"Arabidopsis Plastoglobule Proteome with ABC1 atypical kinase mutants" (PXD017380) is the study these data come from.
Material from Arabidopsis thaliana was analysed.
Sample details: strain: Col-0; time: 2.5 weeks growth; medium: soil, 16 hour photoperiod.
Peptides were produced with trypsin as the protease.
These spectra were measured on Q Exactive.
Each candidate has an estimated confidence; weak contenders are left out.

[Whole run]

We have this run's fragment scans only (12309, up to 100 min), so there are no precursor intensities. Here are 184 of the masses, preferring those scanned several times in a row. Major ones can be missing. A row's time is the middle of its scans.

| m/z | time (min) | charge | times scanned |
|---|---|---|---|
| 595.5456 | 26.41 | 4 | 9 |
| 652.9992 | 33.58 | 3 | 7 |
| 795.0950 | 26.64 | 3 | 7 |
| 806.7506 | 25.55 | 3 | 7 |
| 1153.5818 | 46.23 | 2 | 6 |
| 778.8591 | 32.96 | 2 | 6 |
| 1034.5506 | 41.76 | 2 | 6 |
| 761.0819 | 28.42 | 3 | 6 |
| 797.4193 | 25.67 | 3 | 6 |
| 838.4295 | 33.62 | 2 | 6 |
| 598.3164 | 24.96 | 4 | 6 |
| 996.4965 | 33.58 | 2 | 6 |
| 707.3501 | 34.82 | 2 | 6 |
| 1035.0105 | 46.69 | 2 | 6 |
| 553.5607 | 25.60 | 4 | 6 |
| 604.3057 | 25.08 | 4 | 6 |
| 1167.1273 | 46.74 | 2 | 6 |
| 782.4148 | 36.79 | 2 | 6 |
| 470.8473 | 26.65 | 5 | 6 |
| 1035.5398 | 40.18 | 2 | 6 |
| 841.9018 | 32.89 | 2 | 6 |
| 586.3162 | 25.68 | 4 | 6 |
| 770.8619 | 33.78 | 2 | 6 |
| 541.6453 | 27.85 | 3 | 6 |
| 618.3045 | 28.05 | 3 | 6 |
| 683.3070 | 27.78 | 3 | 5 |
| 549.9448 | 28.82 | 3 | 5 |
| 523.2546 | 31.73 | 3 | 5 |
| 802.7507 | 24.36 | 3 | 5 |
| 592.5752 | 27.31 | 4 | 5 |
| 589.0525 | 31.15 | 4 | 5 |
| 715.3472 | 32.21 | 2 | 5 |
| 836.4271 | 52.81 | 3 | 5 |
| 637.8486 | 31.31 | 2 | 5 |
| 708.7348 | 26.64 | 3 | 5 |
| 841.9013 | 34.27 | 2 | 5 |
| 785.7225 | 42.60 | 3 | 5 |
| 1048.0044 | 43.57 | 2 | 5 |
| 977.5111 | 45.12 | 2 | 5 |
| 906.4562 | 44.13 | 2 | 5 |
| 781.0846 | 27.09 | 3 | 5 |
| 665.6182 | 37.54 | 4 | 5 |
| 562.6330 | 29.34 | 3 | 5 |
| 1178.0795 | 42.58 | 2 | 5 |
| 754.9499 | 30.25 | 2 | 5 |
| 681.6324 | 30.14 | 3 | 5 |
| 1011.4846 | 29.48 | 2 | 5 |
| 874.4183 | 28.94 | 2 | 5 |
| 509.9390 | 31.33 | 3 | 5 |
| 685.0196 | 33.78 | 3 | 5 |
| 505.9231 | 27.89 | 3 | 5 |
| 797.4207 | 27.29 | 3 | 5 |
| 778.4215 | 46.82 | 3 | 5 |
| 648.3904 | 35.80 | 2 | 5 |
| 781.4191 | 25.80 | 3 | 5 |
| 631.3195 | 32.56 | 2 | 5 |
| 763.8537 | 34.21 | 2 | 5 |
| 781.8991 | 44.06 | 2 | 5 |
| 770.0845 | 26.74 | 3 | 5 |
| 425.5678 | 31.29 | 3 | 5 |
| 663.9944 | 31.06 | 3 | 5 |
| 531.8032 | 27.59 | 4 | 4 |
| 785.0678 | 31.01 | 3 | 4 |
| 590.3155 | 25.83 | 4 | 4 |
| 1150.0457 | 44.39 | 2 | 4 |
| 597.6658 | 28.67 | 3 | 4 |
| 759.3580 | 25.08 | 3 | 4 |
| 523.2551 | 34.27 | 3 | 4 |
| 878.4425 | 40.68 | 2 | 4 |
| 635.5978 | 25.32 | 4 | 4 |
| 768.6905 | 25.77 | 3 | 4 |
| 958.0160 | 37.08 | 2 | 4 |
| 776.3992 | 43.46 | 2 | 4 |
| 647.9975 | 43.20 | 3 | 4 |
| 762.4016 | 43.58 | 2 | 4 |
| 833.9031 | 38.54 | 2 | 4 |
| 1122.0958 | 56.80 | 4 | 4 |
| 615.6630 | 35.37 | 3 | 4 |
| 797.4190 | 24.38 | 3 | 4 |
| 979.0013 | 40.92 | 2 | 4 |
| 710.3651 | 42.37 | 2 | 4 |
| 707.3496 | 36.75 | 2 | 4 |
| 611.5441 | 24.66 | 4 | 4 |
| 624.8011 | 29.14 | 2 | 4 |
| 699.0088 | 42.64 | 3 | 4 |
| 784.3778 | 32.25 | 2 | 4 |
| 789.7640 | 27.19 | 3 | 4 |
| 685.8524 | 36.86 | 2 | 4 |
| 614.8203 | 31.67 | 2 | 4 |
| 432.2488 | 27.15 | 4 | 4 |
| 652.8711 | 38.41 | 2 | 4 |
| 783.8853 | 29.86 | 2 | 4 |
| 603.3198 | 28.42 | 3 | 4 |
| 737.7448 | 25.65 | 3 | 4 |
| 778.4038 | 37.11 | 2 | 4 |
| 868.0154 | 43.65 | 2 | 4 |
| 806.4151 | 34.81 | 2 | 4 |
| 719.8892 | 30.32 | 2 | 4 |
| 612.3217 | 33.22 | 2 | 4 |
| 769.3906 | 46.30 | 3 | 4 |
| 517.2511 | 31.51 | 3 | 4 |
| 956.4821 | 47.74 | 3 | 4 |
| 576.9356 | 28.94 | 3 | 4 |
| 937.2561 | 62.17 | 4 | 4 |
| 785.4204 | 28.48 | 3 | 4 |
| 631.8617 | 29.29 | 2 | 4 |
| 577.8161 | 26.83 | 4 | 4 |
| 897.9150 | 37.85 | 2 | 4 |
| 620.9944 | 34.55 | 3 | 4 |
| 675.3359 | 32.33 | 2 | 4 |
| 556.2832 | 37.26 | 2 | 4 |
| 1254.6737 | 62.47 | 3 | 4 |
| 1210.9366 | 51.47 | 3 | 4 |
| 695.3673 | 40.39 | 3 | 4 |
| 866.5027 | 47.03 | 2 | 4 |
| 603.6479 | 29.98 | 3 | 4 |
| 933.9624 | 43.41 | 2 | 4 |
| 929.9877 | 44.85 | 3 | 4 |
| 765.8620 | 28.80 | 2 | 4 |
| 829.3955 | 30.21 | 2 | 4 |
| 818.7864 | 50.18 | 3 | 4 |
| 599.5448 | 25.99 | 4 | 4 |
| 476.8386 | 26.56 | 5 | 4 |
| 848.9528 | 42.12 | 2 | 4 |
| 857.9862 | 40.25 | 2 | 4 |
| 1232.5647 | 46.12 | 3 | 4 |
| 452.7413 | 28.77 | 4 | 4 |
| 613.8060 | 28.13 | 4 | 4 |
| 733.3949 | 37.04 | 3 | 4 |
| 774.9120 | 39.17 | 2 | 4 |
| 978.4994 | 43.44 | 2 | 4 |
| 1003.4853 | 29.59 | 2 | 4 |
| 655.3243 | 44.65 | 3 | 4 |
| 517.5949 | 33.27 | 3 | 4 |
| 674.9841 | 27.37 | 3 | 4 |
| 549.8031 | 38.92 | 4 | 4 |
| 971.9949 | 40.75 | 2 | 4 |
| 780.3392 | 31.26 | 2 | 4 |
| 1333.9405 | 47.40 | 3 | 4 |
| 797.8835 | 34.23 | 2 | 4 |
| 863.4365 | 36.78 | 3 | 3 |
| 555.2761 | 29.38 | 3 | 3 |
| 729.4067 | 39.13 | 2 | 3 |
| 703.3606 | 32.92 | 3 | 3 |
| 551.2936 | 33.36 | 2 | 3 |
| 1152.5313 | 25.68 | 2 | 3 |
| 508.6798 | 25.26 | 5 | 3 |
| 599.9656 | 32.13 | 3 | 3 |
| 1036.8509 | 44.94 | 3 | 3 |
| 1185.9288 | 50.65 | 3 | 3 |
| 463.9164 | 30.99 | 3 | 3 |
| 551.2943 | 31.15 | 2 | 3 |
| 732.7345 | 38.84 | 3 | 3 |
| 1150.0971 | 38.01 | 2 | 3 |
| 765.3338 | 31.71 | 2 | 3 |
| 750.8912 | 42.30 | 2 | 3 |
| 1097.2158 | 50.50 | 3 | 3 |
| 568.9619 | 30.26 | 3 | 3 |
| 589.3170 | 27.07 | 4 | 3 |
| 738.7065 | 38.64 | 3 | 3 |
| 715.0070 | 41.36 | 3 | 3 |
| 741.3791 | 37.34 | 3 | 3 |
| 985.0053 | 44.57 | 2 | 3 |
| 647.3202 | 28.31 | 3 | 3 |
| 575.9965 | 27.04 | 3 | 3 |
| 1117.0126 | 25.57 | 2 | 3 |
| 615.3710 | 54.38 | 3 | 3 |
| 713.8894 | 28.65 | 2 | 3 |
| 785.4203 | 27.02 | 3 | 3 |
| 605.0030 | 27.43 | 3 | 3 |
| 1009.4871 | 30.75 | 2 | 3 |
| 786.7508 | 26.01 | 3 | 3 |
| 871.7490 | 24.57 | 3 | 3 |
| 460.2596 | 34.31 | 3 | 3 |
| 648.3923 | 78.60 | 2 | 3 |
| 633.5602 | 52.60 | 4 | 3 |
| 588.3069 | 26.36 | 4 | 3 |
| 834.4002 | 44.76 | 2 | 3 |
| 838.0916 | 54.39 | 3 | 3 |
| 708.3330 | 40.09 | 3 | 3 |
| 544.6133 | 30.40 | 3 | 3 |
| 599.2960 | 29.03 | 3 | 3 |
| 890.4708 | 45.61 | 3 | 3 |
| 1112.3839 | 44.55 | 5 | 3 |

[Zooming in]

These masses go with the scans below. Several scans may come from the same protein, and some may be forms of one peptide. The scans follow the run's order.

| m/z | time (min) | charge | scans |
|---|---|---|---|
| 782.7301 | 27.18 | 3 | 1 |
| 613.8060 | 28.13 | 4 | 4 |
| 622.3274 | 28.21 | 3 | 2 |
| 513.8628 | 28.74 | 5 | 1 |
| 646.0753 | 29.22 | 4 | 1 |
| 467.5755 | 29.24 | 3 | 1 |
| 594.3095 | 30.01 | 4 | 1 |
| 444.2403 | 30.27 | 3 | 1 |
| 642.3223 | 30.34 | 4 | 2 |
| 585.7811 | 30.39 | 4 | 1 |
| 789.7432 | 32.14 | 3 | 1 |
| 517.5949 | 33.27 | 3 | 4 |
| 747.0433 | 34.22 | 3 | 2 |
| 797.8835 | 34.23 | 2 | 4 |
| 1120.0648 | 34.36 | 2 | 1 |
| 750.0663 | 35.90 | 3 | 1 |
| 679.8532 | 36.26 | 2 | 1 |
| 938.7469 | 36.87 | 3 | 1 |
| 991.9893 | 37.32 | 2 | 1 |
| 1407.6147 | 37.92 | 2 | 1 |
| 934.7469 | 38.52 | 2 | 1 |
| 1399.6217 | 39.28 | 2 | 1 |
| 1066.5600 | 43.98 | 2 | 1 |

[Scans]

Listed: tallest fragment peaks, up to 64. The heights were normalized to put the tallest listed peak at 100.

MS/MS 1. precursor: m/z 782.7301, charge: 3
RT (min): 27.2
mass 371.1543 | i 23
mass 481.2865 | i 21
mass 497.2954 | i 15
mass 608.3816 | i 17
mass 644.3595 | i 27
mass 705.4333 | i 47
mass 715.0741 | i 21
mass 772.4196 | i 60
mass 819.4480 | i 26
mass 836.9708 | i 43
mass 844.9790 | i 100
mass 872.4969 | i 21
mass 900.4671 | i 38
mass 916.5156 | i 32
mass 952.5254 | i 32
Peak labels:
mz,ion
819.45,y7
481.29,b4
644.36,b5 +Y
772.42,b6 +Q
900.47,b7 +Q
Best match: RPLNYQQQQENQAQNM[Oxidation]LVK
Chance of being right: 0.90
Source protein: Cyclin-dependent kinases regulatory subunit 1 (CKS1, O23249)

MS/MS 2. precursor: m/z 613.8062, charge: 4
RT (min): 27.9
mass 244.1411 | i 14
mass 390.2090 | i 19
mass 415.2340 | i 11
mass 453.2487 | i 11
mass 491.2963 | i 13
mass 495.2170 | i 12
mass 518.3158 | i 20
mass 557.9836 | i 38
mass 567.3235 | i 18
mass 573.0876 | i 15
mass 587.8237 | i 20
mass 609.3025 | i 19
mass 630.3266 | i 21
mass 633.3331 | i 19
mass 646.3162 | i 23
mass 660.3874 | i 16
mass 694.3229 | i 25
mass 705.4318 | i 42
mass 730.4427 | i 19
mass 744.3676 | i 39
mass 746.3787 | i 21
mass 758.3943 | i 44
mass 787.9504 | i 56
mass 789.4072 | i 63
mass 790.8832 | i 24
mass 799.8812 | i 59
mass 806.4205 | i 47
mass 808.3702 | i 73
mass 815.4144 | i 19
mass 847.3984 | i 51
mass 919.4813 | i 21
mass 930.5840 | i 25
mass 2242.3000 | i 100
Peak labels: none
Best match: not identified

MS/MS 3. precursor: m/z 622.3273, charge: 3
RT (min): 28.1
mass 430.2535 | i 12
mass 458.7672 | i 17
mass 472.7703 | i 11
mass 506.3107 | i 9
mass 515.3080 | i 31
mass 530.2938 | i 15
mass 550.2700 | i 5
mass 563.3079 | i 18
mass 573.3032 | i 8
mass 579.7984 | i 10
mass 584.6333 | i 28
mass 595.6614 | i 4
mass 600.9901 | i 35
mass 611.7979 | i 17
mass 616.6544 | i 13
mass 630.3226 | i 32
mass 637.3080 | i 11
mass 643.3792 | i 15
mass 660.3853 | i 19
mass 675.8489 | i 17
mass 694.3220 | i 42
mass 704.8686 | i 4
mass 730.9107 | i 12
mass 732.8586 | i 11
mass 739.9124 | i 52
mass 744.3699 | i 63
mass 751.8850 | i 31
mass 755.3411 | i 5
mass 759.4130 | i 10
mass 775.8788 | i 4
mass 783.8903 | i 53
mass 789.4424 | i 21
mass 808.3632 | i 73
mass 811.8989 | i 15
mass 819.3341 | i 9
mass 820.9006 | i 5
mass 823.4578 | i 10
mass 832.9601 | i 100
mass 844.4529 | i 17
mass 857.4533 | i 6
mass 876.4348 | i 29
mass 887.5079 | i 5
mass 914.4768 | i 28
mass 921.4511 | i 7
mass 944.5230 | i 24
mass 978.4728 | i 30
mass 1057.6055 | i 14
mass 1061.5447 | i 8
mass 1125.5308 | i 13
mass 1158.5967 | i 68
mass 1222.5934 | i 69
Peak labels:
mz,ion
550.27,y4
637.31,y5 +S
694.32,y6 +G
808.36,y7 +N
921.45,y8 +I
978.47,y9 +G
1125.53,y10 +F
1222.59,y11 +P
611.80,y11^2
675.85,y12^2 +K
783.89,y14^2 +TD
876.43,y15^2 +K[Carbamidomethyl]
584.63,y15^3
643.38,b5
887.51,b7 +PF
944.52,b8 +G
472.77,b8^2
1057.61,b9 +I
573.30,y5-CH4SO
630.32,y6-CH4SO
744.37,y7-CH4SO
857.45,y8-CH4SO
914.48,y9-CH4SO
1061.54,y10-CH4SO
1158.60,y11-CH4SO
579.80,y11-CH4SO^2
751.89,y14-CH4SO^2
600.99,p-CH4SO^3
616.65,p-NH3^3
530.29,int. K[Carbamidomethyl]TDK
Best match: IK[Carbamidomethyl]TDKPFGINGSM[Oxidation]DLR
Chance of being right: 0.90
Source protein: Photosystem II 10 kDa polypeptide, chloroplastic (PSBR, P27202)

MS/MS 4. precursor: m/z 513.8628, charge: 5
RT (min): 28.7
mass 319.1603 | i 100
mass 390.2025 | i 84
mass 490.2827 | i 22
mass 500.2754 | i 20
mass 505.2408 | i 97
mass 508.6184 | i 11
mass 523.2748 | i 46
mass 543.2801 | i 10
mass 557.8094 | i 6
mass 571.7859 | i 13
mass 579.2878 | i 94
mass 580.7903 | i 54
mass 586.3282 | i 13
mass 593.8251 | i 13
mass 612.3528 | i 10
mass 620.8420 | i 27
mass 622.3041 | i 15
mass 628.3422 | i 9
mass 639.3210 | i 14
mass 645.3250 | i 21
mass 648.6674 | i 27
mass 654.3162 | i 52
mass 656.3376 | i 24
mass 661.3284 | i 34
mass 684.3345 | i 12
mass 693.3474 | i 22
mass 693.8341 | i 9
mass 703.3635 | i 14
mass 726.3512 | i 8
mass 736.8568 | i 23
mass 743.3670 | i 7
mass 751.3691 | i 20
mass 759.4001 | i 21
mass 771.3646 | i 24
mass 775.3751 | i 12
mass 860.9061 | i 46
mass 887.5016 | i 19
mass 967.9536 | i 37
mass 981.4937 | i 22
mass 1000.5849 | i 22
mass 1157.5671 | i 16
Peak labels:
mz,ion
505.24,y5
661.33,y7 +GV
523.27,y10^2 +LRD
580.79,y11^2 +D
775.38,y22^3
887.50,b8
1000.58,b9 +I
586.33,b11^2 +NG
703.36,b13^2 +SM[Oxidation]
981.49,b18^2
571.79,y11-H2O^2
620.84,b12-H2O^2
Best match: IKTDKPFGINGSM[Oxidation]DLRDGVDASGR
Chance of being right: 0.99
Source protein: Photosystem II 10 kDa polypeptide, chloroplastic (PSBR, P27202)

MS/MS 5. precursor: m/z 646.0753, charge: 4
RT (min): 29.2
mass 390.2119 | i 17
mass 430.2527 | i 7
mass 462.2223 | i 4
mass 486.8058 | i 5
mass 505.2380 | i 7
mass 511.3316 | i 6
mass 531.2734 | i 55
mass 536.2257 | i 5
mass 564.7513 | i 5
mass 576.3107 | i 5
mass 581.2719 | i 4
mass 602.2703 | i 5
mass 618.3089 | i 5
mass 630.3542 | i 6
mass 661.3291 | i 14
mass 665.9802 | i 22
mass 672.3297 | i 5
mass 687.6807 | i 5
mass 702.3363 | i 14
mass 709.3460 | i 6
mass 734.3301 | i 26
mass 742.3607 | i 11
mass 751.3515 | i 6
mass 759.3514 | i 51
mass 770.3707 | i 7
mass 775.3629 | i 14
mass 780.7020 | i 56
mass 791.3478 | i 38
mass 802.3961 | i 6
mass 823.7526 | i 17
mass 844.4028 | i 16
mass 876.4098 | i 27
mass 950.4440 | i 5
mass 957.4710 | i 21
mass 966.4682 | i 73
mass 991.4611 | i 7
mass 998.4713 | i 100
Peak labels:
mz,ion
390.21,y4
505.24,y5 +D
661.33,y7 +GV
734.33,y14^2
791.35,y15^2 +N
876.41,y17^2 +GI
998.47,y19^2 +PF
665.98,y19^3
780.70,y22^3 +TDK
Best match: IKTDKPFGINGSM[Dioxidation]DLRDGVDASGR
Chance of being right: 0.35
Other possibilities: other (prob. 0.65)
Source protein: Photosystem II 10 kDa polypeptide, chloroplastic (PSBR, P27202), if the peptide is right

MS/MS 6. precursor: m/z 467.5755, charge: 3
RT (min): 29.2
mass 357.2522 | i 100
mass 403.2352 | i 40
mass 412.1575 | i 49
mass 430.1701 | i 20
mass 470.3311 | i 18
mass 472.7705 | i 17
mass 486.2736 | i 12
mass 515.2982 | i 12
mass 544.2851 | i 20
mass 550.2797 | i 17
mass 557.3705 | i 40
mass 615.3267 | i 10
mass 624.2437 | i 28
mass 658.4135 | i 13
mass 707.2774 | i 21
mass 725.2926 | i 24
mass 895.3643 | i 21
Peak labels:
mz,ion
357.25,y3 +PLK
470.33,y4 +L
557.37,y5 +S
658.41,y6 +T
486.27,y9^2 +PDT
430.17,b3 +EYH
412.16,b3-H2O
624.24,b5-H2O
725.29,b6-H2O
Best match: EYHPDTTSLPLK
Chance of being right: 0.90
Source protein: NAD(P)H-quinone oxidoreductase subunit T, chloroplastic (ndhT, Q9SMS0)

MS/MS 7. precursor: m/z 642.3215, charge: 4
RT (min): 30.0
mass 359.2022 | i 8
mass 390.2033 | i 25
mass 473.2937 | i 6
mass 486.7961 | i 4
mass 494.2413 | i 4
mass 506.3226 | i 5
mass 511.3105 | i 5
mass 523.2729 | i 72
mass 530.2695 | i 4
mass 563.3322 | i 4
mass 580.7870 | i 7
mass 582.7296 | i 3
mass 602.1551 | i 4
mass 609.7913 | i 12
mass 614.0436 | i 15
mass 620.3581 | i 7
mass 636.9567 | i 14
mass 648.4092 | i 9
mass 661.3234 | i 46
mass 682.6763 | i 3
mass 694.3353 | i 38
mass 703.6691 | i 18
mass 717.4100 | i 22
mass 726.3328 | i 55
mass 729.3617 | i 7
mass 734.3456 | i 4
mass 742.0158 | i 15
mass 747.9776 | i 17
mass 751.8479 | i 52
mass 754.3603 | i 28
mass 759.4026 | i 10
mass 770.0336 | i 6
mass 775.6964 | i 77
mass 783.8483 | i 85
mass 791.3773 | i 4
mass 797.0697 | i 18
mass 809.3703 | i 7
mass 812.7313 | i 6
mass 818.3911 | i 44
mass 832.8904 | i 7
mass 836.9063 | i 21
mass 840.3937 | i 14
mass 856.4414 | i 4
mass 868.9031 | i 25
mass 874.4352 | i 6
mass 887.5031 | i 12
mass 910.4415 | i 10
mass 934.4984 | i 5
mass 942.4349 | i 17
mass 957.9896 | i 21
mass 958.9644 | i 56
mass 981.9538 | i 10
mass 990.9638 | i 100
Compared with scan 4, this peptide measures about 0.98 Da heavier. Recurring here: that scan's b8, y7, y10^2 and y11^2. Shifted by that mass, divided by the ion's charge: scan 4's y22^3 to 775.70.
Peak labels:
mz,ion
390.20,y4
661.32,y7 +GVD
523.27,y10^2 +LRD
580.79,y11^2 +D
726.33,y14^2 +GSM[Oxidation]
783.85,y15^2 +N[Deamidated]
840.39,y16^2 +I
868.90,y17^2 +G
942.43,y18^2 +F
990.96,y19^2 +P
703.67,y20^3 +K
742.02,y21^3 +D
775.70,y22^3 +T
818.39,y23^3 +K
887.50,b8
694.34,y14-CH4SO^2
751.85,y15-CH4SO^2
958.96,y19-CH4SO^2
981.95,y19-H2O^2
Best match: IKTDKPFGIN[Deamidated]GSM[Oxidation]DLRDGVDASGR
Chance of being right: 0.99
Source protein: Photosystem II 10 kDa polypeptide, chloroplastic (PSBR, P27202)

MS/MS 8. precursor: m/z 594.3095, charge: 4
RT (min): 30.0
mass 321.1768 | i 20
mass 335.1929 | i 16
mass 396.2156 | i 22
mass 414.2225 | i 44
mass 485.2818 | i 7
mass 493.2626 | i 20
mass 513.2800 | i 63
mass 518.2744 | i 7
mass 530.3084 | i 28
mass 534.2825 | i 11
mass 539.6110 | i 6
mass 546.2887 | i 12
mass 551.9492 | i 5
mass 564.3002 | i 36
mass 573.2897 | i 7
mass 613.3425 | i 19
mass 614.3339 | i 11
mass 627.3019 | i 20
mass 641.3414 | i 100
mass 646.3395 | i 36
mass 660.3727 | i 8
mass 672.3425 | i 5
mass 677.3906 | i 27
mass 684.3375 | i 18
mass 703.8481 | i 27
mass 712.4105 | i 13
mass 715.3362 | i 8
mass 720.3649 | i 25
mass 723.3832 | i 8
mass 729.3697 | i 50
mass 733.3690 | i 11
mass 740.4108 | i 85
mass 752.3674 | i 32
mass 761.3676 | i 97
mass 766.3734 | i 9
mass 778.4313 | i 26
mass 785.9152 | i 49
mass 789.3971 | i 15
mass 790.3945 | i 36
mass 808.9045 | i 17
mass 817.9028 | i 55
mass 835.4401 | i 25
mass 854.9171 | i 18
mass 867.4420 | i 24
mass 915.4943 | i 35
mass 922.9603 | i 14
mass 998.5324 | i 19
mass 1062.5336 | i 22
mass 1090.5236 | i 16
Peak labels:
mz,ion
335.19,y3 +STK
493.26,y5 +SA
564.30,y6 +A
677.39,y7 +L
778.43,y8 +T
915.49,y9 +H
1062.53,y10 +M[Oxidation]
646.34,y12^2 +TK
703.85,y13^2 +D
761.37,y14^2 +D
817.90,y15^2 +I
867.44,y16^2 +V
513.28,b4
641.34,b5 +Q
321.18,b5^2
740.41,b6 +V
546.29,y6-H2O
998.53,y10-CH4SO
729.37,y14-CH4SO^2
752.37,y14-H2O^2
808.90,y15-H2O^2
835.44,y16-CH4SO^2
922.96,y17-NH3^2
723.38,b6-NH3
613.34,a5
712.41,a6
Best match: HLYVQVIDDTKM[Oxidation]HTLASASTK
Chance of being right: 0.99
Source protein: Large ribosomal subunit protein uL18c (RPL18, Q9SX68)

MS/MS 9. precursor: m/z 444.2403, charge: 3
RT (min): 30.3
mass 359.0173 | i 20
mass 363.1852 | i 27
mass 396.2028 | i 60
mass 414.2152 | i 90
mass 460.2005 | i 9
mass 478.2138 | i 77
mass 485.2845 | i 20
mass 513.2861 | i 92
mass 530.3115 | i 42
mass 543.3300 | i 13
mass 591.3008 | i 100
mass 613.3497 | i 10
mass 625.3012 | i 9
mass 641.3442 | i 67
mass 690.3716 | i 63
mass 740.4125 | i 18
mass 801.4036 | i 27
Compared with scan 8, the neutral mass is about 1043.51 Da lighter. Shared peaks include scan 8's b4, b5 and b6.
Peak labels:
mz,ion
363.19,y3 +DTK
478.21,y4 +D
591.30,y5 +I
690.37,y6 +V
414.22,b3 +HLY
513.29,b4 +V
641.34,b5 +Q
740.41,b6 +V
460.20,y4-H2O
801.40,y7-NH3
396.20,b3-H2O
613.35,a5
Best match: HLYVQVIDDTK
Chance of being right: 0.99
Source protein: Large ribosomal subunit protein uL18c (RPL18, Q9SX68)

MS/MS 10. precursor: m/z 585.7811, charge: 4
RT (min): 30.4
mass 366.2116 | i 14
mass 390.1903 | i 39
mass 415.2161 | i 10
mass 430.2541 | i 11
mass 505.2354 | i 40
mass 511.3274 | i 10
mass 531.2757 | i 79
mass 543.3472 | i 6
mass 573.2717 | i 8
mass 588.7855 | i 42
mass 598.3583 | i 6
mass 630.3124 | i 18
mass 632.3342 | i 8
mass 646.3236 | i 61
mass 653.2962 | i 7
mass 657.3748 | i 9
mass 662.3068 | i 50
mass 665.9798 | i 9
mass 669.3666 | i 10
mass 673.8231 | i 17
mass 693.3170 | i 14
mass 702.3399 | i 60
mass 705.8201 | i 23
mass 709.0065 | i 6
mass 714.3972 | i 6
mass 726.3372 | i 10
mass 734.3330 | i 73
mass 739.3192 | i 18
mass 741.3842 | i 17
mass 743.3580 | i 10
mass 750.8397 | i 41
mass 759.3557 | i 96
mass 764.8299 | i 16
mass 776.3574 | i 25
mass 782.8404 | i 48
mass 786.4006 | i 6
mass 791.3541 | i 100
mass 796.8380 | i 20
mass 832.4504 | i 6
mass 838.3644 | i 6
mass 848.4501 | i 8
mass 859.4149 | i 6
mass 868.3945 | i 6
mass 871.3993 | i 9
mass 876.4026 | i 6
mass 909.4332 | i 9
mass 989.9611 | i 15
Peak labels:
mz,ion
505.24,y5
776.36,y8 +DGV
662.31,y12^2
705.82,y13^2 +S
734.33,y14^2 +G
791.35,y15^2 +N
876.40,y17^2 +GI
665.98,y19^3 +PF
646.32,b6
653.30,y12-H2O^2
782.84,y15-NH3^2
989.96,y19-NH3^2
909.43,b17-H2O^2
Best match: TDKPFGINGSM[Dioxidation]DLRDGVDASGR
Chance of being right: 0.35
Other possibilities: other (prob. 0.65)
Source protein: Photosystem II 10 kDa polypeptide, chloroplastic (PSBR, P27202), if the peptide is right

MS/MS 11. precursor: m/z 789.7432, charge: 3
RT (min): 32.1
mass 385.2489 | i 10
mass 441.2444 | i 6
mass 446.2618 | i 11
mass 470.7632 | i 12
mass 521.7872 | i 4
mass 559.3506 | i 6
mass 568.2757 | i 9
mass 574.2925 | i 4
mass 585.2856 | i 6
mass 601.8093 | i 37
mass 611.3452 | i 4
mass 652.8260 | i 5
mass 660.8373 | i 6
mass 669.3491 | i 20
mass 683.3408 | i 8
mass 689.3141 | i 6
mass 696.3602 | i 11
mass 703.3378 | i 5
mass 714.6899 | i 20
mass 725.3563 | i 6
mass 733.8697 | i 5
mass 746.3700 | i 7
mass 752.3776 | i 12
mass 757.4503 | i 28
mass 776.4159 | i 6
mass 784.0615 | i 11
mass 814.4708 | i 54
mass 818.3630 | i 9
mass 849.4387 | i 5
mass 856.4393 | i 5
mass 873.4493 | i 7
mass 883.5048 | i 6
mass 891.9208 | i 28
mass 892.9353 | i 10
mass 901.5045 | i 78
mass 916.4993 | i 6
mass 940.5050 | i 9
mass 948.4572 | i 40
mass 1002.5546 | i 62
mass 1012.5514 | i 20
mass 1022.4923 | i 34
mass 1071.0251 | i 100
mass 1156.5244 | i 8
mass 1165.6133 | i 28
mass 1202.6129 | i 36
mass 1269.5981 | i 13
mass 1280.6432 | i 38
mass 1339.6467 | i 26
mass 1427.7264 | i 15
Peak labels:
mz,ion
446.26,y4
559.35,y5 +I
757.45,y7 +PT
814.47,y8 +G
901.50,y9 +S
1002.55,y10 +T
1165.61,y11 +Y
1280.64,y12 +D
1427.73,y13 +F
940.51,b8
470.76,b8^2
1202.61,b10 +FD
601.81,b10^2
683.34,b11^2 +Y
733.87,b12^2 +T
883.50,y9-H2O
725.36,b12-NH3^2
784.06,p-NH3^3
611.35,int. PTIEVA
703.34,int. PISEEF
Best match: KQKPISEEFDYTSGPTIEVAK
Chance of being right: 0.99
Source protein: Large ribosomal subunit protein uL18c (RPL18, Q9SX68)

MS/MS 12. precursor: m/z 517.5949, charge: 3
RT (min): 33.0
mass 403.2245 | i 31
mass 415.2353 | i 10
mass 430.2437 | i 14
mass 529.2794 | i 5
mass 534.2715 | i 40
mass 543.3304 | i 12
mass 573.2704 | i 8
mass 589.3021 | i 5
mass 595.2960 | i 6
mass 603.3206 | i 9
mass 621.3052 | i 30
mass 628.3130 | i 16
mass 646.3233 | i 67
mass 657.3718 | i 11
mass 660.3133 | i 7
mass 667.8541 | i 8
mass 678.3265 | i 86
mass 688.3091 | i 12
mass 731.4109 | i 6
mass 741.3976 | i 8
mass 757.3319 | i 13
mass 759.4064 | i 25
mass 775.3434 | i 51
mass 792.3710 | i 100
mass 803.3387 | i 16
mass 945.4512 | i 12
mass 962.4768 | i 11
Peak labels:
mz,ion
534.27,y4
621.31,y5 +S
678.33,y6 +G
792.37,y7 +N
962.48,y9 +GI
667.85,y12^2 +KPF
589.30,b5
646.32,b6 +G
759.41,b7 +I
660.31,y6-H2O
775.34,y7-NH3
945.45,y9-NH3
595.30,y11-NH3^2
628.31,b6-H2O
741.40,b7-H2O
731.41,a7
415.24,int. PFGI
430.24,int. KPFG
529.28,int. PFGIN
Best match: TDKPFGINGSMDLR
Chance of being right: 0.99
Source protein: Photosystem II 10 kDa polypeptide, chloroplastic (PSBR, P27202)

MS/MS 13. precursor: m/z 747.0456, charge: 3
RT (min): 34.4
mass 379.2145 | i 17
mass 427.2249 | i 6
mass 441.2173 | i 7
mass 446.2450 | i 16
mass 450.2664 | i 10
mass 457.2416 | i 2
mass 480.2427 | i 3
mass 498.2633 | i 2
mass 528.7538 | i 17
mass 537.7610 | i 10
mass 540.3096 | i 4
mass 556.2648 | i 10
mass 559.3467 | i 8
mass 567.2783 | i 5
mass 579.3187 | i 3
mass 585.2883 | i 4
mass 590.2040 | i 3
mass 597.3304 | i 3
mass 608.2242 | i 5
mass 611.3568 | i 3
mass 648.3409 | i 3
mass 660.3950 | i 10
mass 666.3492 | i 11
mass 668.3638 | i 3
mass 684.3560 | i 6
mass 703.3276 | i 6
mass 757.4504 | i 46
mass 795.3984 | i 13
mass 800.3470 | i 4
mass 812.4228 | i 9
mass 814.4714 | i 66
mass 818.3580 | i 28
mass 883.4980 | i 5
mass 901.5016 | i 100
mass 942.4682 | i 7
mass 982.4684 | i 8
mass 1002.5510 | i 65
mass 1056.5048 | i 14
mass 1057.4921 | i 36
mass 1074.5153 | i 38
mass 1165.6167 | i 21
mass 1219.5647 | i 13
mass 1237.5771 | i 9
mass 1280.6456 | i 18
Compared with scan 11, the neutral mass is about 128.09 Da lighter. Shared peaks include that scan's y5, y7, y8, y9, y10, y11 and y12. Moved by the same mass, divided by the ion's charge: scan 11's b8 to 812.42 (b7 here), b10 to 1074.52 (b9 here), b10^2 to 537.76 (b9^2 here).
Peak labels:
mz,ion
559.35,y5
660.40,y6 +T
757.45,y7 +P
814.47,y8 +G
901.50,y9 +S
1002.55,y10 +T
1165.62,y11 +Y
1280.65,y12 +D
812.42,b7
480.24,b8^2 +F
1074.52,b9 +D
537.76,b9^2
1237.58,b10 +Y
883.50,y9-H2O
666.35,b6-NH3
795.40,b7-NH3
942.47,b8-NH3
1056.50,b9-H2O
1057.49,b9-NH3
528.75,b9-H2O^2
1219.56,b10-H2O
556.26,int. PISEE
703.33,int. PISEEF
Best match: QKPISEEFDYTSGPTIEVAK
Chance of being right: 0.90
Source protein: Large ribosomal subunit protein uL18c (RPL18, Q9SX68)

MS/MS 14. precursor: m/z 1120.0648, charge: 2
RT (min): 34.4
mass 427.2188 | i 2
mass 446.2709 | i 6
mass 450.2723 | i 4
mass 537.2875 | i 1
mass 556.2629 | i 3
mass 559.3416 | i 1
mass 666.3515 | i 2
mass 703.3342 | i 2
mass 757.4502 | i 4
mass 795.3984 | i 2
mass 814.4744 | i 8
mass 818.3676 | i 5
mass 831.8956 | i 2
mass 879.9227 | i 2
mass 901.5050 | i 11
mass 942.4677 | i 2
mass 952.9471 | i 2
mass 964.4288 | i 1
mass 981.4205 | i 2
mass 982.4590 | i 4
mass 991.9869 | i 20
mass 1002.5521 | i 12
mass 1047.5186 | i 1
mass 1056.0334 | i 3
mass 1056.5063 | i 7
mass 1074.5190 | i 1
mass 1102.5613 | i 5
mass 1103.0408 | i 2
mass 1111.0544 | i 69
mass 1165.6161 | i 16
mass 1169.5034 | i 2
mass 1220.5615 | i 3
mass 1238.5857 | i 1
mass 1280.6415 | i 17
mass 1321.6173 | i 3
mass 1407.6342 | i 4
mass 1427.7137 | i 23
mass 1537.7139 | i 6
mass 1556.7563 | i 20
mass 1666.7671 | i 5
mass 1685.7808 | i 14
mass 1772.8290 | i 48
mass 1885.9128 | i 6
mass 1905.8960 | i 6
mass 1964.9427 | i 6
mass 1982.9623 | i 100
The same neutral mass as scan 13, in a different charge state and at about the same time. The peaks in common include scan 13's b9, y5, y7, y8, y9, y10, y11 and y12.
Peak labels:
mz,ion
559.34,y5
757.45,y7 +PT
814.47,y8 +G
901.51,y9 +S
1002.55,y10 +T
1165.62,y11 +Y
1280.64,y12 +D
1427.71,y13 +F
1556.76,y14 +E
1685.78,y15 +E
1772.83,y16 +S
1885.91,y17 +I
1982.96,y18 +P
991.99,y18^2
1056.03,y19^2 +K
1074.52,b9
1964.94,y18-H2O
1047.52,y19-NH3^2
450.27,b4-NH3
666.35,b6-NH3
795.40,b7-NH3
942.47,b8-NH3
1056.51,b9-H2O
1220.56,b10-NH3
1407.63,b12-H2O
831.90,b15-H2O^2
1905.90,b17-NH3
952.95,b17-H2O^2
1111.05,p-H2O^2
427.22,int. PISE
556.26,int. PISEE
703.33,int. PISEEF
Best match: QKPISEEFDYTSGPTIEVAK
Chance of being right: 0.99
Source protein: Large ribosomal subunit protein uL18c (RPL18, Q9SX68)

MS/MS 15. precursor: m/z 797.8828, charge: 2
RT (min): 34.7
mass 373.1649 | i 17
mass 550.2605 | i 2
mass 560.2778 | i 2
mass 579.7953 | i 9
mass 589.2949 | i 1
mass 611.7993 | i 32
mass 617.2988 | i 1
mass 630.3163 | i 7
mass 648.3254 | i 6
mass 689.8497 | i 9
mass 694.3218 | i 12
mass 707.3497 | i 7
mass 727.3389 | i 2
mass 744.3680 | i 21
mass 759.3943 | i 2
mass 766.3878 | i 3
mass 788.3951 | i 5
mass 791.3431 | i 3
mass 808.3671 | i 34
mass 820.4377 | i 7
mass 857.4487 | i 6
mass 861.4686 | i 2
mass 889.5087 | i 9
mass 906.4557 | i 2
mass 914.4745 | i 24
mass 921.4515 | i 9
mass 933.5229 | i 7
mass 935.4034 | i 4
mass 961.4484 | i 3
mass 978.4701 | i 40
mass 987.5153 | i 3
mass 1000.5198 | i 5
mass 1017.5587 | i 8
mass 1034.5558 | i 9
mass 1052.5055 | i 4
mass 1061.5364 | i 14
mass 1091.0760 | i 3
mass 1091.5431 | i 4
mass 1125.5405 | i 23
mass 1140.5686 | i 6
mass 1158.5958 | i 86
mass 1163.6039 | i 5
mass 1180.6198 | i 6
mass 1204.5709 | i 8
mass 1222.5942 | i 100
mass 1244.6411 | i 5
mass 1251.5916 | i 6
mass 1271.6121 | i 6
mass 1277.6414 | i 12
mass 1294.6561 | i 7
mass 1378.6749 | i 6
Compared with scan 3, this peptide measures about 270.21 Da lighter. Shared peaks include scan 3's y4, y6, y7, y8, y9, y10, y11 and y11^2. Moved by the same mass: that scan's b7 to 617.30 (b5 here).
Peak labels:
mz,ion
550.26,y4
694.32,y6 +GS
808.37,y7 +N
921.45,y8 +I
978.47,y9 +G
1125.54,y10 +F
1222.59,y11 +P
611.80,y11^2
1378.67,y12 +K[Formyl]
689.85,y12^2
617.30,b5
744.37,y7-CH4SO
791.34,y7-NH3
857.45,y8-CH4SO
914.47,y9-CH4SO
961.45,y9-NH3
1061.54,y10-CH4SO
1158.60,y11-CH4SO
1204.57,y11-H2O
Best match: TDK[Formyl]PFGINGSM[Oxidation]DLR
Chance of being right: 0.75
Other possibilities: [Formyl]-TDKPFGINGSM[Oxidation]DLR (prob. 0.10); other (prob. 0.15)
The fragments leave the site open.
Source protein: Photosystem II 10 kDa polypeptide, chloroplastic (PSBR, P27202)

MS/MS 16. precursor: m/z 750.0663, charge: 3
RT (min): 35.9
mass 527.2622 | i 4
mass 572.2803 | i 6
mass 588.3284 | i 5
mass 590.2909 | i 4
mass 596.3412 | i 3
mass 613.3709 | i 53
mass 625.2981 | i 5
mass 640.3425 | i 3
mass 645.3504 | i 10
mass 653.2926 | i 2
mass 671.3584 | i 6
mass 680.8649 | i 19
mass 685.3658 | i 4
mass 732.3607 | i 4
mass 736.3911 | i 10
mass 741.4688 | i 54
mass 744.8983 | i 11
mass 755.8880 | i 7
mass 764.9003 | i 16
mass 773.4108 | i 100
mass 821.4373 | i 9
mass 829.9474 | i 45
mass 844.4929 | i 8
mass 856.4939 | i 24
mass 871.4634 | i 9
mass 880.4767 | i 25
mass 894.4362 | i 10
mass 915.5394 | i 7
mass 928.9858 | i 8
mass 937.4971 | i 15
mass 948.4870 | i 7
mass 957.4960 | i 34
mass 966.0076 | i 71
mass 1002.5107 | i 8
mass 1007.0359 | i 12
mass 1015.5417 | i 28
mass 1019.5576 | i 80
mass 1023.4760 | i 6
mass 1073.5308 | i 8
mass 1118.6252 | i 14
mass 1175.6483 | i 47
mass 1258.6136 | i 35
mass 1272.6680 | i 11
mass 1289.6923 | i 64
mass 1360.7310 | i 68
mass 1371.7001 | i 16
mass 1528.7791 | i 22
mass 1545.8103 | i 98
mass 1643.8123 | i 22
Peak labels:
mz,ion
613.37,y5
741.47,y6 +K
856.49,y7 +D
1019.56,y8 +Y
1118.63,y9 +V
1175.65,y10 +G
588.33,y10^2
1289.69,y11 +N
645.35,y11^2
1360.73,y12 +A
680.86,y12^2
744.90,y13^2 +Q
1545.81,y14 +G
773.41,y14^2
829.95,y15^2 +I
880.48,y16^2 +T
937.50,y17^2 +N
966.01,y18^2 +G
1015.54,y19^2 +V
590.29,b6
596.34,y5-NH3
1272.67,y11-NH3
736.39,y13-NH3^2
1528.78,y14-NH3
764.90,y14-NH3^2
821.44,y15-NH3^2
871.46,y16-H2O^2
928.99,y17-NH3^2
957.50,y18-NH3^2
1007.04,y19-NH3^2
572.28,b6-H2O
685.37,b7-H2O
Best match: AFVGNTIGQANGVYDKPLDLR
Chance of being right: 0.99
Source protein: Thylakoid lumenal 17.4 kDa protein, chloroplastic (TL17, P81760)

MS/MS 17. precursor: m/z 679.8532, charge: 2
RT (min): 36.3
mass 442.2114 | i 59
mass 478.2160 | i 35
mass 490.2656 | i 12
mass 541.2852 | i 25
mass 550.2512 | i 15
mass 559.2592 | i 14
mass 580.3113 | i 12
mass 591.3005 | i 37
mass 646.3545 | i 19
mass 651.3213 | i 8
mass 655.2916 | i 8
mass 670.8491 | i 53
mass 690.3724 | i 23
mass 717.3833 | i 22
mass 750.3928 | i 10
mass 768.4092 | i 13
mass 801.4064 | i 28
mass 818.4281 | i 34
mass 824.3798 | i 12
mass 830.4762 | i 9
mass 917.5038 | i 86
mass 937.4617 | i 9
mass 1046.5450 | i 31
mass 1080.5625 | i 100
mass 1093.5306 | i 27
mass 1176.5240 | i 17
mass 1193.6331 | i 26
Against scan 9, this peptide measures about 27.99 Da heavier. The peaks in common include scan 9's y4, y5 and y6. Shifted by that mass: scan 9's b3 to 442.21, b4 to 541.29, b6 to 768.41.
Peak labels:
mz,ion
478.22,y4
591.30,y5 +I
690.37,y6 +V
818.43,y7 +Q
917.50,y8 +V
1080.56,y9 +Y
1193.63,y10 +L
442.21,b3 +[Formyl]-HLY
541.29,b4 +V
768.41,b6 +QV
801.41,y7-NH3
651.32,b5-H2O
750.39,b6-H2O
1093.53,b9-H2O
670.85,p-H2O^2
490.27,int. YVQV
Best match: [Formyl]-HLYVQVIDDTK
Chance of being right: 0.90
Source protein: Large ribosomal subunit protein uL18c (RPL18, Q9SX68)

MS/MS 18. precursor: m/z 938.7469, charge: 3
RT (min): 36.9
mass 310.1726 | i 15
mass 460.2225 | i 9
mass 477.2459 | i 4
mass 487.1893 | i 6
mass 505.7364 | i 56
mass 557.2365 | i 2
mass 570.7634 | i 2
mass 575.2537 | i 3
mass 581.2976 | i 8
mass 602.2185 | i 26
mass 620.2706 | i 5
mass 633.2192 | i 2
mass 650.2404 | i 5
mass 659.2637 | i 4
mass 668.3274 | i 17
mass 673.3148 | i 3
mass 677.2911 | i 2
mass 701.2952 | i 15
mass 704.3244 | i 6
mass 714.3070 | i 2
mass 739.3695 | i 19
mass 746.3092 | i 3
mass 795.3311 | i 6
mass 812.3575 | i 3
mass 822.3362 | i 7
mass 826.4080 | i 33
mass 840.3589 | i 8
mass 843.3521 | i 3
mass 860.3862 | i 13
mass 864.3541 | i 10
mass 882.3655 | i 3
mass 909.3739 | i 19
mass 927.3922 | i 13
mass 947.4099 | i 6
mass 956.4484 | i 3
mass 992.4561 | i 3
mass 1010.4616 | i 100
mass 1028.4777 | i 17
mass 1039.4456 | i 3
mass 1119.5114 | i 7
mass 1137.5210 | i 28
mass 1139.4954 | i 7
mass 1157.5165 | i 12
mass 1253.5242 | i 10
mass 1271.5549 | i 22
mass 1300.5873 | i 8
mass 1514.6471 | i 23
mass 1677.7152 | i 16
Peak labels:
mz,ion
310.17,y2 +YK
581.30,y5 +GDV
668.33,y6 +S
739.37,y7 +A
826.41,y8 +S
1028.48,y9 +W[Oxidation]
1157.52,y10 +E
1271.55,y11 +N
1514.65,y13 +NE
1677.72,y14 +Y
620.27,b6
677.29,b7 +G
840.36,b8 +Y
927.39,b9 +S
1137.52,b11 +PI
1300.59,b12 +Y
1010.46,y9-H2O
505.74,y9-H2O^2
1139.50,y10-H2O
1253.52,y22-NH3^2
822.34,b8-H2O
909.37,b9-H2O
1119.51,b11-H2O
812.36,a8
Best match: YGANVDGYSPIYNENEW[Oxidation]SASGDVYK
Chance of being right: 0.90
Source protein: Photosystem II 10 kDa polypeptide, chloroplastic (PSBR, P27202)

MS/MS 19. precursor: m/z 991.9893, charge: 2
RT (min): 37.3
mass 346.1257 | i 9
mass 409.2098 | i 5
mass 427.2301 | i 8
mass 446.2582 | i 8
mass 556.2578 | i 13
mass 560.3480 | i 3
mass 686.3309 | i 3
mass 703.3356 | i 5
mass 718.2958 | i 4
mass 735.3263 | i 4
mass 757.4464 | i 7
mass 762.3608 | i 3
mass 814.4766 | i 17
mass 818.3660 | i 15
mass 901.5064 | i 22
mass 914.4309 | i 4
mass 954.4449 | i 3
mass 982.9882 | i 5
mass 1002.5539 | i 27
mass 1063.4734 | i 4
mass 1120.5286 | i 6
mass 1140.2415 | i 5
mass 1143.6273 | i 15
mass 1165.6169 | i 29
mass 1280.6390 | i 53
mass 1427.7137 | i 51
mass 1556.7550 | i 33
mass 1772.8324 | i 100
Against scan 13, the neutral mass is about 256.15 Da lighter. Recurring here: scan 13's y7, y8, y9, y10, y11 and y12. Moved by the same mass: that scan's b7 to 556.26 (b5 here), b9 to 818.37 (b7 here).
Peak labels:
mz,ion
446.26,y4
757.45,y7 +PTI
814.48,y8 +G
901.51,y9 +S
1002.55,y10 +T
1165.62,y11 +Y
1280.64,y12 +D
1427.71,y13 +F
1556.76,y14 +E
1772.83,y16 +SE
556.26,b5
703.34,b6 +F
818.37,b7 +D
409.21,b4-H2O
982.99,p-H2O^2
346.13,int. SEE
Best match: PISEEFDYTSGPTIEVAK
Chance of being right: 0.99
Source protein: Large ribosomal subunit protein uL18c (RPL18, Q9SX68)

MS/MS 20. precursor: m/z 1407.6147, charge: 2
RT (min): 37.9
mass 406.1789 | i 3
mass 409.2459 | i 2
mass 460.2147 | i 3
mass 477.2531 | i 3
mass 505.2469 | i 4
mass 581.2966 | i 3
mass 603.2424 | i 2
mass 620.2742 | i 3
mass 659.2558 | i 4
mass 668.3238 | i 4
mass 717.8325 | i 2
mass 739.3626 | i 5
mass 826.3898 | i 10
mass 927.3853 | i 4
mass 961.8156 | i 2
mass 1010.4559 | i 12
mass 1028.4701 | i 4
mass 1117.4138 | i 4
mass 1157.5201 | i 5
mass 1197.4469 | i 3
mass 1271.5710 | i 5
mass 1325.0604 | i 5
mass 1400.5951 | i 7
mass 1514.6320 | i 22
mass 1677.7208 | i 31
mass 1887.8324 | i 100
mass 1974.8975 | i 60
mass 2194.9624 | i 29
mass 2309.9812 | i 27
Same neutral mass as scan 18, at another charge. The peaks in common include that scan's y6, y7, y8, y9, y10, y11, y13 and y14.
Peak labels:
mz,ion
409.25,y3 +VYK
581.30,y5 +GD
668.32,y6 +S
739.36,y7 +A
826.39,y8 +S
1028.47,y9 +W[Oxidation]
1157.52,y10 +E
1271.57,y11 +N
1400.60,y12 +E
1514.63,y13 +N
1677.72,y14 +Y
1887.83,y16 +PI
1974.90,y17 +S
2194.96,y19 +GY
2309.98,y20 +D
406.18,b4
505.25,b5 +V
620.27,b6 +D
927.39,b9 +GYS
1010.46,y9-H2O
603.24,b6-NH3
Best match: YGANVDGYSPIYNENEW[Oxidation]SASGDVYK
Chance of being right: 0.90
Source protein: Photosystem II 10 kDa polypeptide, chloroplastic (PSBR, P27202)

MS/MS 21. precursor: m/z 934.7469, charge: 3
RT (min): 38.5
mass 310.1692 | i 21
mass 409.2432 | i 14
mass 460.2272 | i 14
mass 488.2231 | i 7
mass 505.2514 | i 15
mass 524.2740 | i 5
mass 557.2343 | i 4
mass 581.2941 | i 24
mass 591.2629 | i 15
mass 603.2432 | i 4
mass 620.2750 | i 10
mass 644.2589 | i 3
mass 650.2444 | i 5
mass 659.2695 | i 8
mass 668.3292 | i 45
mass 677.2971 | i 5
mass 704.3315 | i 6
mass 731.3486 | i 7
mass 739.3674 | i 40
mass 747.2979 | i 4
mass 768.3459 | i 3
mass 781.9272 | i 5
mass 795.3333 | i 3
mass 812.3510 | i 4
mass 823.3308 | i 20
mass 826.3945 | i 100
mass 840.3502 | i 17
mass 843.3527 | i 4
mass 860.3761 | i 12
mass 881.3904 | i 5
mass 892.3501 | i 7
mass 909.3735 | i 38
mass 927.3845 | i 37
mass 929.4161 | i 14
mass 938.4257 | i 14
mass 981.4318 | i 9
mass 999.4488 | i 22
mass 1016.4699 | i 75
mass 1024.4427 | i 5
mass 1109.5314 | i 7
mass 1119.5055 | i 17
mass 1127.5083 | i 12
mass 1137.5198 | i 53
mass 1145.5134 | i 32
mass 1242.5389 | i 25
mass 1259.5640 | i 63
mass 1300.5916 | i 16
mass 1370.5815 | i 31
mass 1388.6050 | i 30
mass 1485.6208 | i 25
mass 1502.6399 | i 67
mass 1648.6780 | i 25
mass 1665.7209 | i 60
Relative to scan 20, the neutral mass is about 12.00 Da lighter. Shared peaks include scan 20's b6, b9, y3, y5, y6, y7 and y8. Shifted by that mass: scan 20's y9 to 1016.47, y10 to 1145.51, y11 to 1259.56, y12 to 1388.61, y13 to 1502.64.
Peak labels:
mz,ion
409.24,y3 +VYK
524.27,y4 +D
581.29,y5 +G
668.33,y6 +S
739.37,y7 +A
826.39,y8 +S
1016.47,y9 +W[Trp->Kynurenin]
1145.51,y10 +E
1259.56,y11 +N
1388.61,y12 +E
1502.64,y13 +N
1665.72,y14 +Y
938.43,y16^2 +PI
620.28,b6
677.30,b7 +G
840.35,b8 +Y
927.38,b9 +S
1024.44,b10 +P
1137.52,b11 +I
1300.59,b12 +Y
999.45,y9-NH3
1127.51,y10-H2O
1242.54,y11-NH3
1370.58,y12-H2O
1485.62,y13-NH3
1648.68,y14-NH3
881.39,y15-NH3^2
929.42,y16-H2O^2
488.22,b5-NH3
603.24,b6-NH3
659.27,b7-H2O
823.33,b8-NH3
909.37,b9-H2O
1119.51,b11-H2O
1109.53,a11
Best match: YGANVDGYSPIYNENEW[Trp->Kynurenin]SASGDVYK
Chance of being right: 0.90
Source protein: Photosystem II 10 kDa polypeptide, chloroplastic (PSBR, P27202)

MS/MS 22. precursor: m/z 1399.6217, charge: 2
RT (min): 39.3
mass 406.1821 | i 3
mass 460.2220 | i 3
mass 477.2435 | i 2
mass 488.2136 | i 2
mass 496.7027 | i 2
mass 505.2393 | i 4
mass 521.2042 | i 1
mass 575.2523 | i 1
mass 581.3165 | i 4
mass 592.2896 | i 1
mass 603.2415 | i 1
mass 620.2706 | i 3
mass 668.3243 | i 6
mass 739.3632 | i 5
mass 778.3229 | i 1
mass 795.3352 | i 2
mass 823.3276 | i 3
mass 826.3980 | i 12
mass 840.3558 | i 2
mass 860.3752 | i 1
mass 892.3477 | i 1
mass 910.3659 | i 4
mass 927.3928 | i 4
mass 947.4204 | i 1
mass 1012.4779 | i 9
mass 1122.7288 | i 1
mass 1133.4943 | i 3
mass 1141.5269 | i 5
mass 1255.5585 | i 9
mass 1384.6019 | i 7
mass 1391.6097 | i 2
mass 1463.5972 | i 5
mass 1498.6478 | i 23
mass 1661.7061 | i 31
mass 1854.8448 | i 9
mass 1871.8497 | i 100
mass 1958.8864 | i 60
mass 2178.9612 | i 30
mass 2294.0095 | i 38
Against scan 21, the neutral mass is about 3.99 Da lighter. Recurring here: that scan's b6, b8, b9, y6, y7 and y8. Shifted by that mass: scan 21's y9 to 1012.48, y10 to 1141.53, y11 to 1255.56, y12 to 1384.60, y13 to 1498.65.
Peak labels:
mz,ion
668.32,y6
739.36,y7 +A
826.40,y8 +S
1012.48,y9 +W
1141.53,y10 +E
1255.56,y11 +N
1384.60,y12 +E
1498.65,y13 +N
1661.71,y14 +Y
1871.85,y16 +PI
1958.89,y17 +S
2178.96,y19 +GY
2294.01,y20 +D
505.24,b5
620.27,b6 +D
840.36,b8 +GY
927.39,b9 +S
1854.84,y16-NH3
488.21,b5-NH3
603.24,b6-NH3
823.33,b8-NH3
910.37,b9-NH3
477.24,a5
521.20,int. YNEN
Best match: YGANVDGYSPIYNENEWSASGDVYK
Chance of being right: 0.99
Source protein: Photosystem II 10 kDa polypeptide, chloroplastic (PSBR, P27202)

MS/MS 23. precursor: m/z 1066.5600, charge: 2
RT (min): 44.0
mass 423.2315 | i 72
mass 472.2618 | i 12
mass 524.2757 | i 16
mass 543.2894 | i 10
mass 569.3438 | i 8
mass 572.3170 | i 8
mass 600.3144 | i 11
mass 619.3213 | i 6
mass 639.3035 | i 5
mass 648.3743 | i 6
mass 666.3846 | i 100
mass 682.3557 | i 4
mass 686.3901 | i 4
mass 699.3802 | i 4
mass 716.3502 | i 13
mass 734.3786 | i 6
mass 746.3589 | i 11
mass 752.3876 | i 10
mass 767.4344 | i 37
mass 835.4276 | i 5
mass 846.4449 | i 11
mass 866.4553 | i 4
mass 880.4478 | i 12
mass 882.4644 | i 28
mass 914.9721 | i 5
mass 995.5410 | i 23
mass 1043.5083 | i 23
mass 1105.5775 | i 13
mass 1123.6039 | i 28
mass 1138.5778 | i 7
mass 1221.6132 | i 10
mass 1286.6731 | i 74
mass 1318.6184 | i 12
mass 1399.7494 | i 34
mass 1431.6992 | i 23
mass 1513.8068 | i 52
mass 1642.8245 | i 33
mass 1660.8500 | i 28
Peak labels:
mz,ion
666.38,y6
767.43,y7 +T
882.46,y8 +D
995.54,y9 +L
1123.60,y10 +Q
1286.67,y11 +Y
1399.75,y12 +L
1513.81,y13 +N
866.46,y15^2 +AF
914.97,y16^2 +P
472.26,b5
619.32,b6 +F
846.44,b8 +NL
1660.85,b15
648.37,y6-H2O
1105.58,y10-H2O
716.35,b7-NH3
1642.82,b15-H2O
Best match: FVGPAFNLYQLDTPPLDPK
Chance of being right: 0.99
Source protein: Transmembrane protein (Q8LDU3)

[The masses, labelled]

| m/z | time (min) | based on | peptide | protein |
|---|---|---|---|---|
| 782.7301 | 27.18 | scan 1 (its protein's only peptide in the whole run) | RPLNYQQQQENQAQNM[Oxidation]LVK | CKS1 (rests on one peptide) |
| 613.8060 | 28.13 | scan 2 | no label | - |
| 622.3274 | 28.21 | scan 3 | IK[Carbamidomethyl]TDKPFGINGSM[Oxidation]DLR | PSBR |
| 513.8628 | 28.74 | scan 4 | IKTDKPFGINGSM[Oxidation]DLRDGVDASGR | PSBR |
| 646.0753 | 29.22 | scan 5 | IKTDKPFGINGSM[Dioxidation]DLRDGVDASGR (only a guess) | PSBR, if the peptide is right |
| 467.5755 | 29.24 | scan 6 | EYHPDTTSLPLK | ndhT |
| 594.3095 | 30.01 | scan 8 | HLYVQVIDDTKM[Oxidation]HTLASASTK | RPL18 |
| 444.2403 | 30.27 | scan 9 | HLYVQVIDDTK | RPL18 |
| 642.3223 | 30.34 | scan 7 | IKTDKPFGIN[Deamidated]GSM[Oxidation]DLRDGVDASGR | PSBR |
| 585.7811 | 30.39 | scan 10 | TDKPFGINGSM[Dioxidation]DLRDGVDASGR (only a guess) | PSBR, if the peptide is right |
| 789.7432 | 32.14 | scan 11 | KQKPISEEFDYTSGPTIEVAK | RPL18 |
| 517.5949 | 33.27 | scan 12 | TDKPFGINGSMDLR | PSBR |
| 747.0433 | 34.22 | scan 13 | QKPISEEFDYTSGPTIEVAK | RPL18 |
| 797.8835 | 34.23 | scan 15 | TDK[Formyl]PFGINGSM[Oxidation]DLR (site uncertain) | PSBR |
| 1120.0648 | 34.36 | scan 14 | QKPISEEFDYTSGPTIEVAK | RPL18 |
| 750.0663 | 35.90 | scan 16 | AFVGNTIGQANGVYDKPLDLR | TL17 |
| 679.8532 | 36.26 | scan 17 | [Formyl]-HLYVQVIDDTK | RPL18 |
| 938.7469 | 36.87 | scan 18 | YGANVDGYSPIYNENEW[Oxidation]SASGDVYK | PSBR |
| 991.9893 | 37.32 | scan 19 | PISEEFDYTSGPTIEVAK | RPL18 |
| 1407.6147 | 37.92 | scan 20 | YGANVDGYSPIYNENEW[Oxidation]SASGDVYK | PSBR |
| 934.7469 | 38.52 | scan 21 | YGANVDGYSPIYNENEW[Trp->Kynurenin]SASGDVYK | PSBR |
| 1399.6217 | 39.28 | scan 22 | YGANVDGYSPIYNENEWSASGDVYK | PSBR |
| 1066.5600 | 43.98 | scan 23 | FVGPAFNLYQLDTPPLDPK | Transmembrane protein (Q8LDU3) |

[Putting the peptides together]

- Scans 3, 4, 7, 12, 15, 18, 20, 21 and 22: 4 peptides of Photosystem II 10 kDa polypeptide, chloroplastic (PSBR, P27202). These scans cover residues 47-70 and 84-108 of its 140 residues. Scans 5 and 10 may belong here too.
- Scans 8, 9, 11, 13, 14, 17 and 19: 5 peptides of Large ribosomal subunit protein uL18c (RPL18, Q9SX68). These scans cover residues 85-125 of its 170 residues.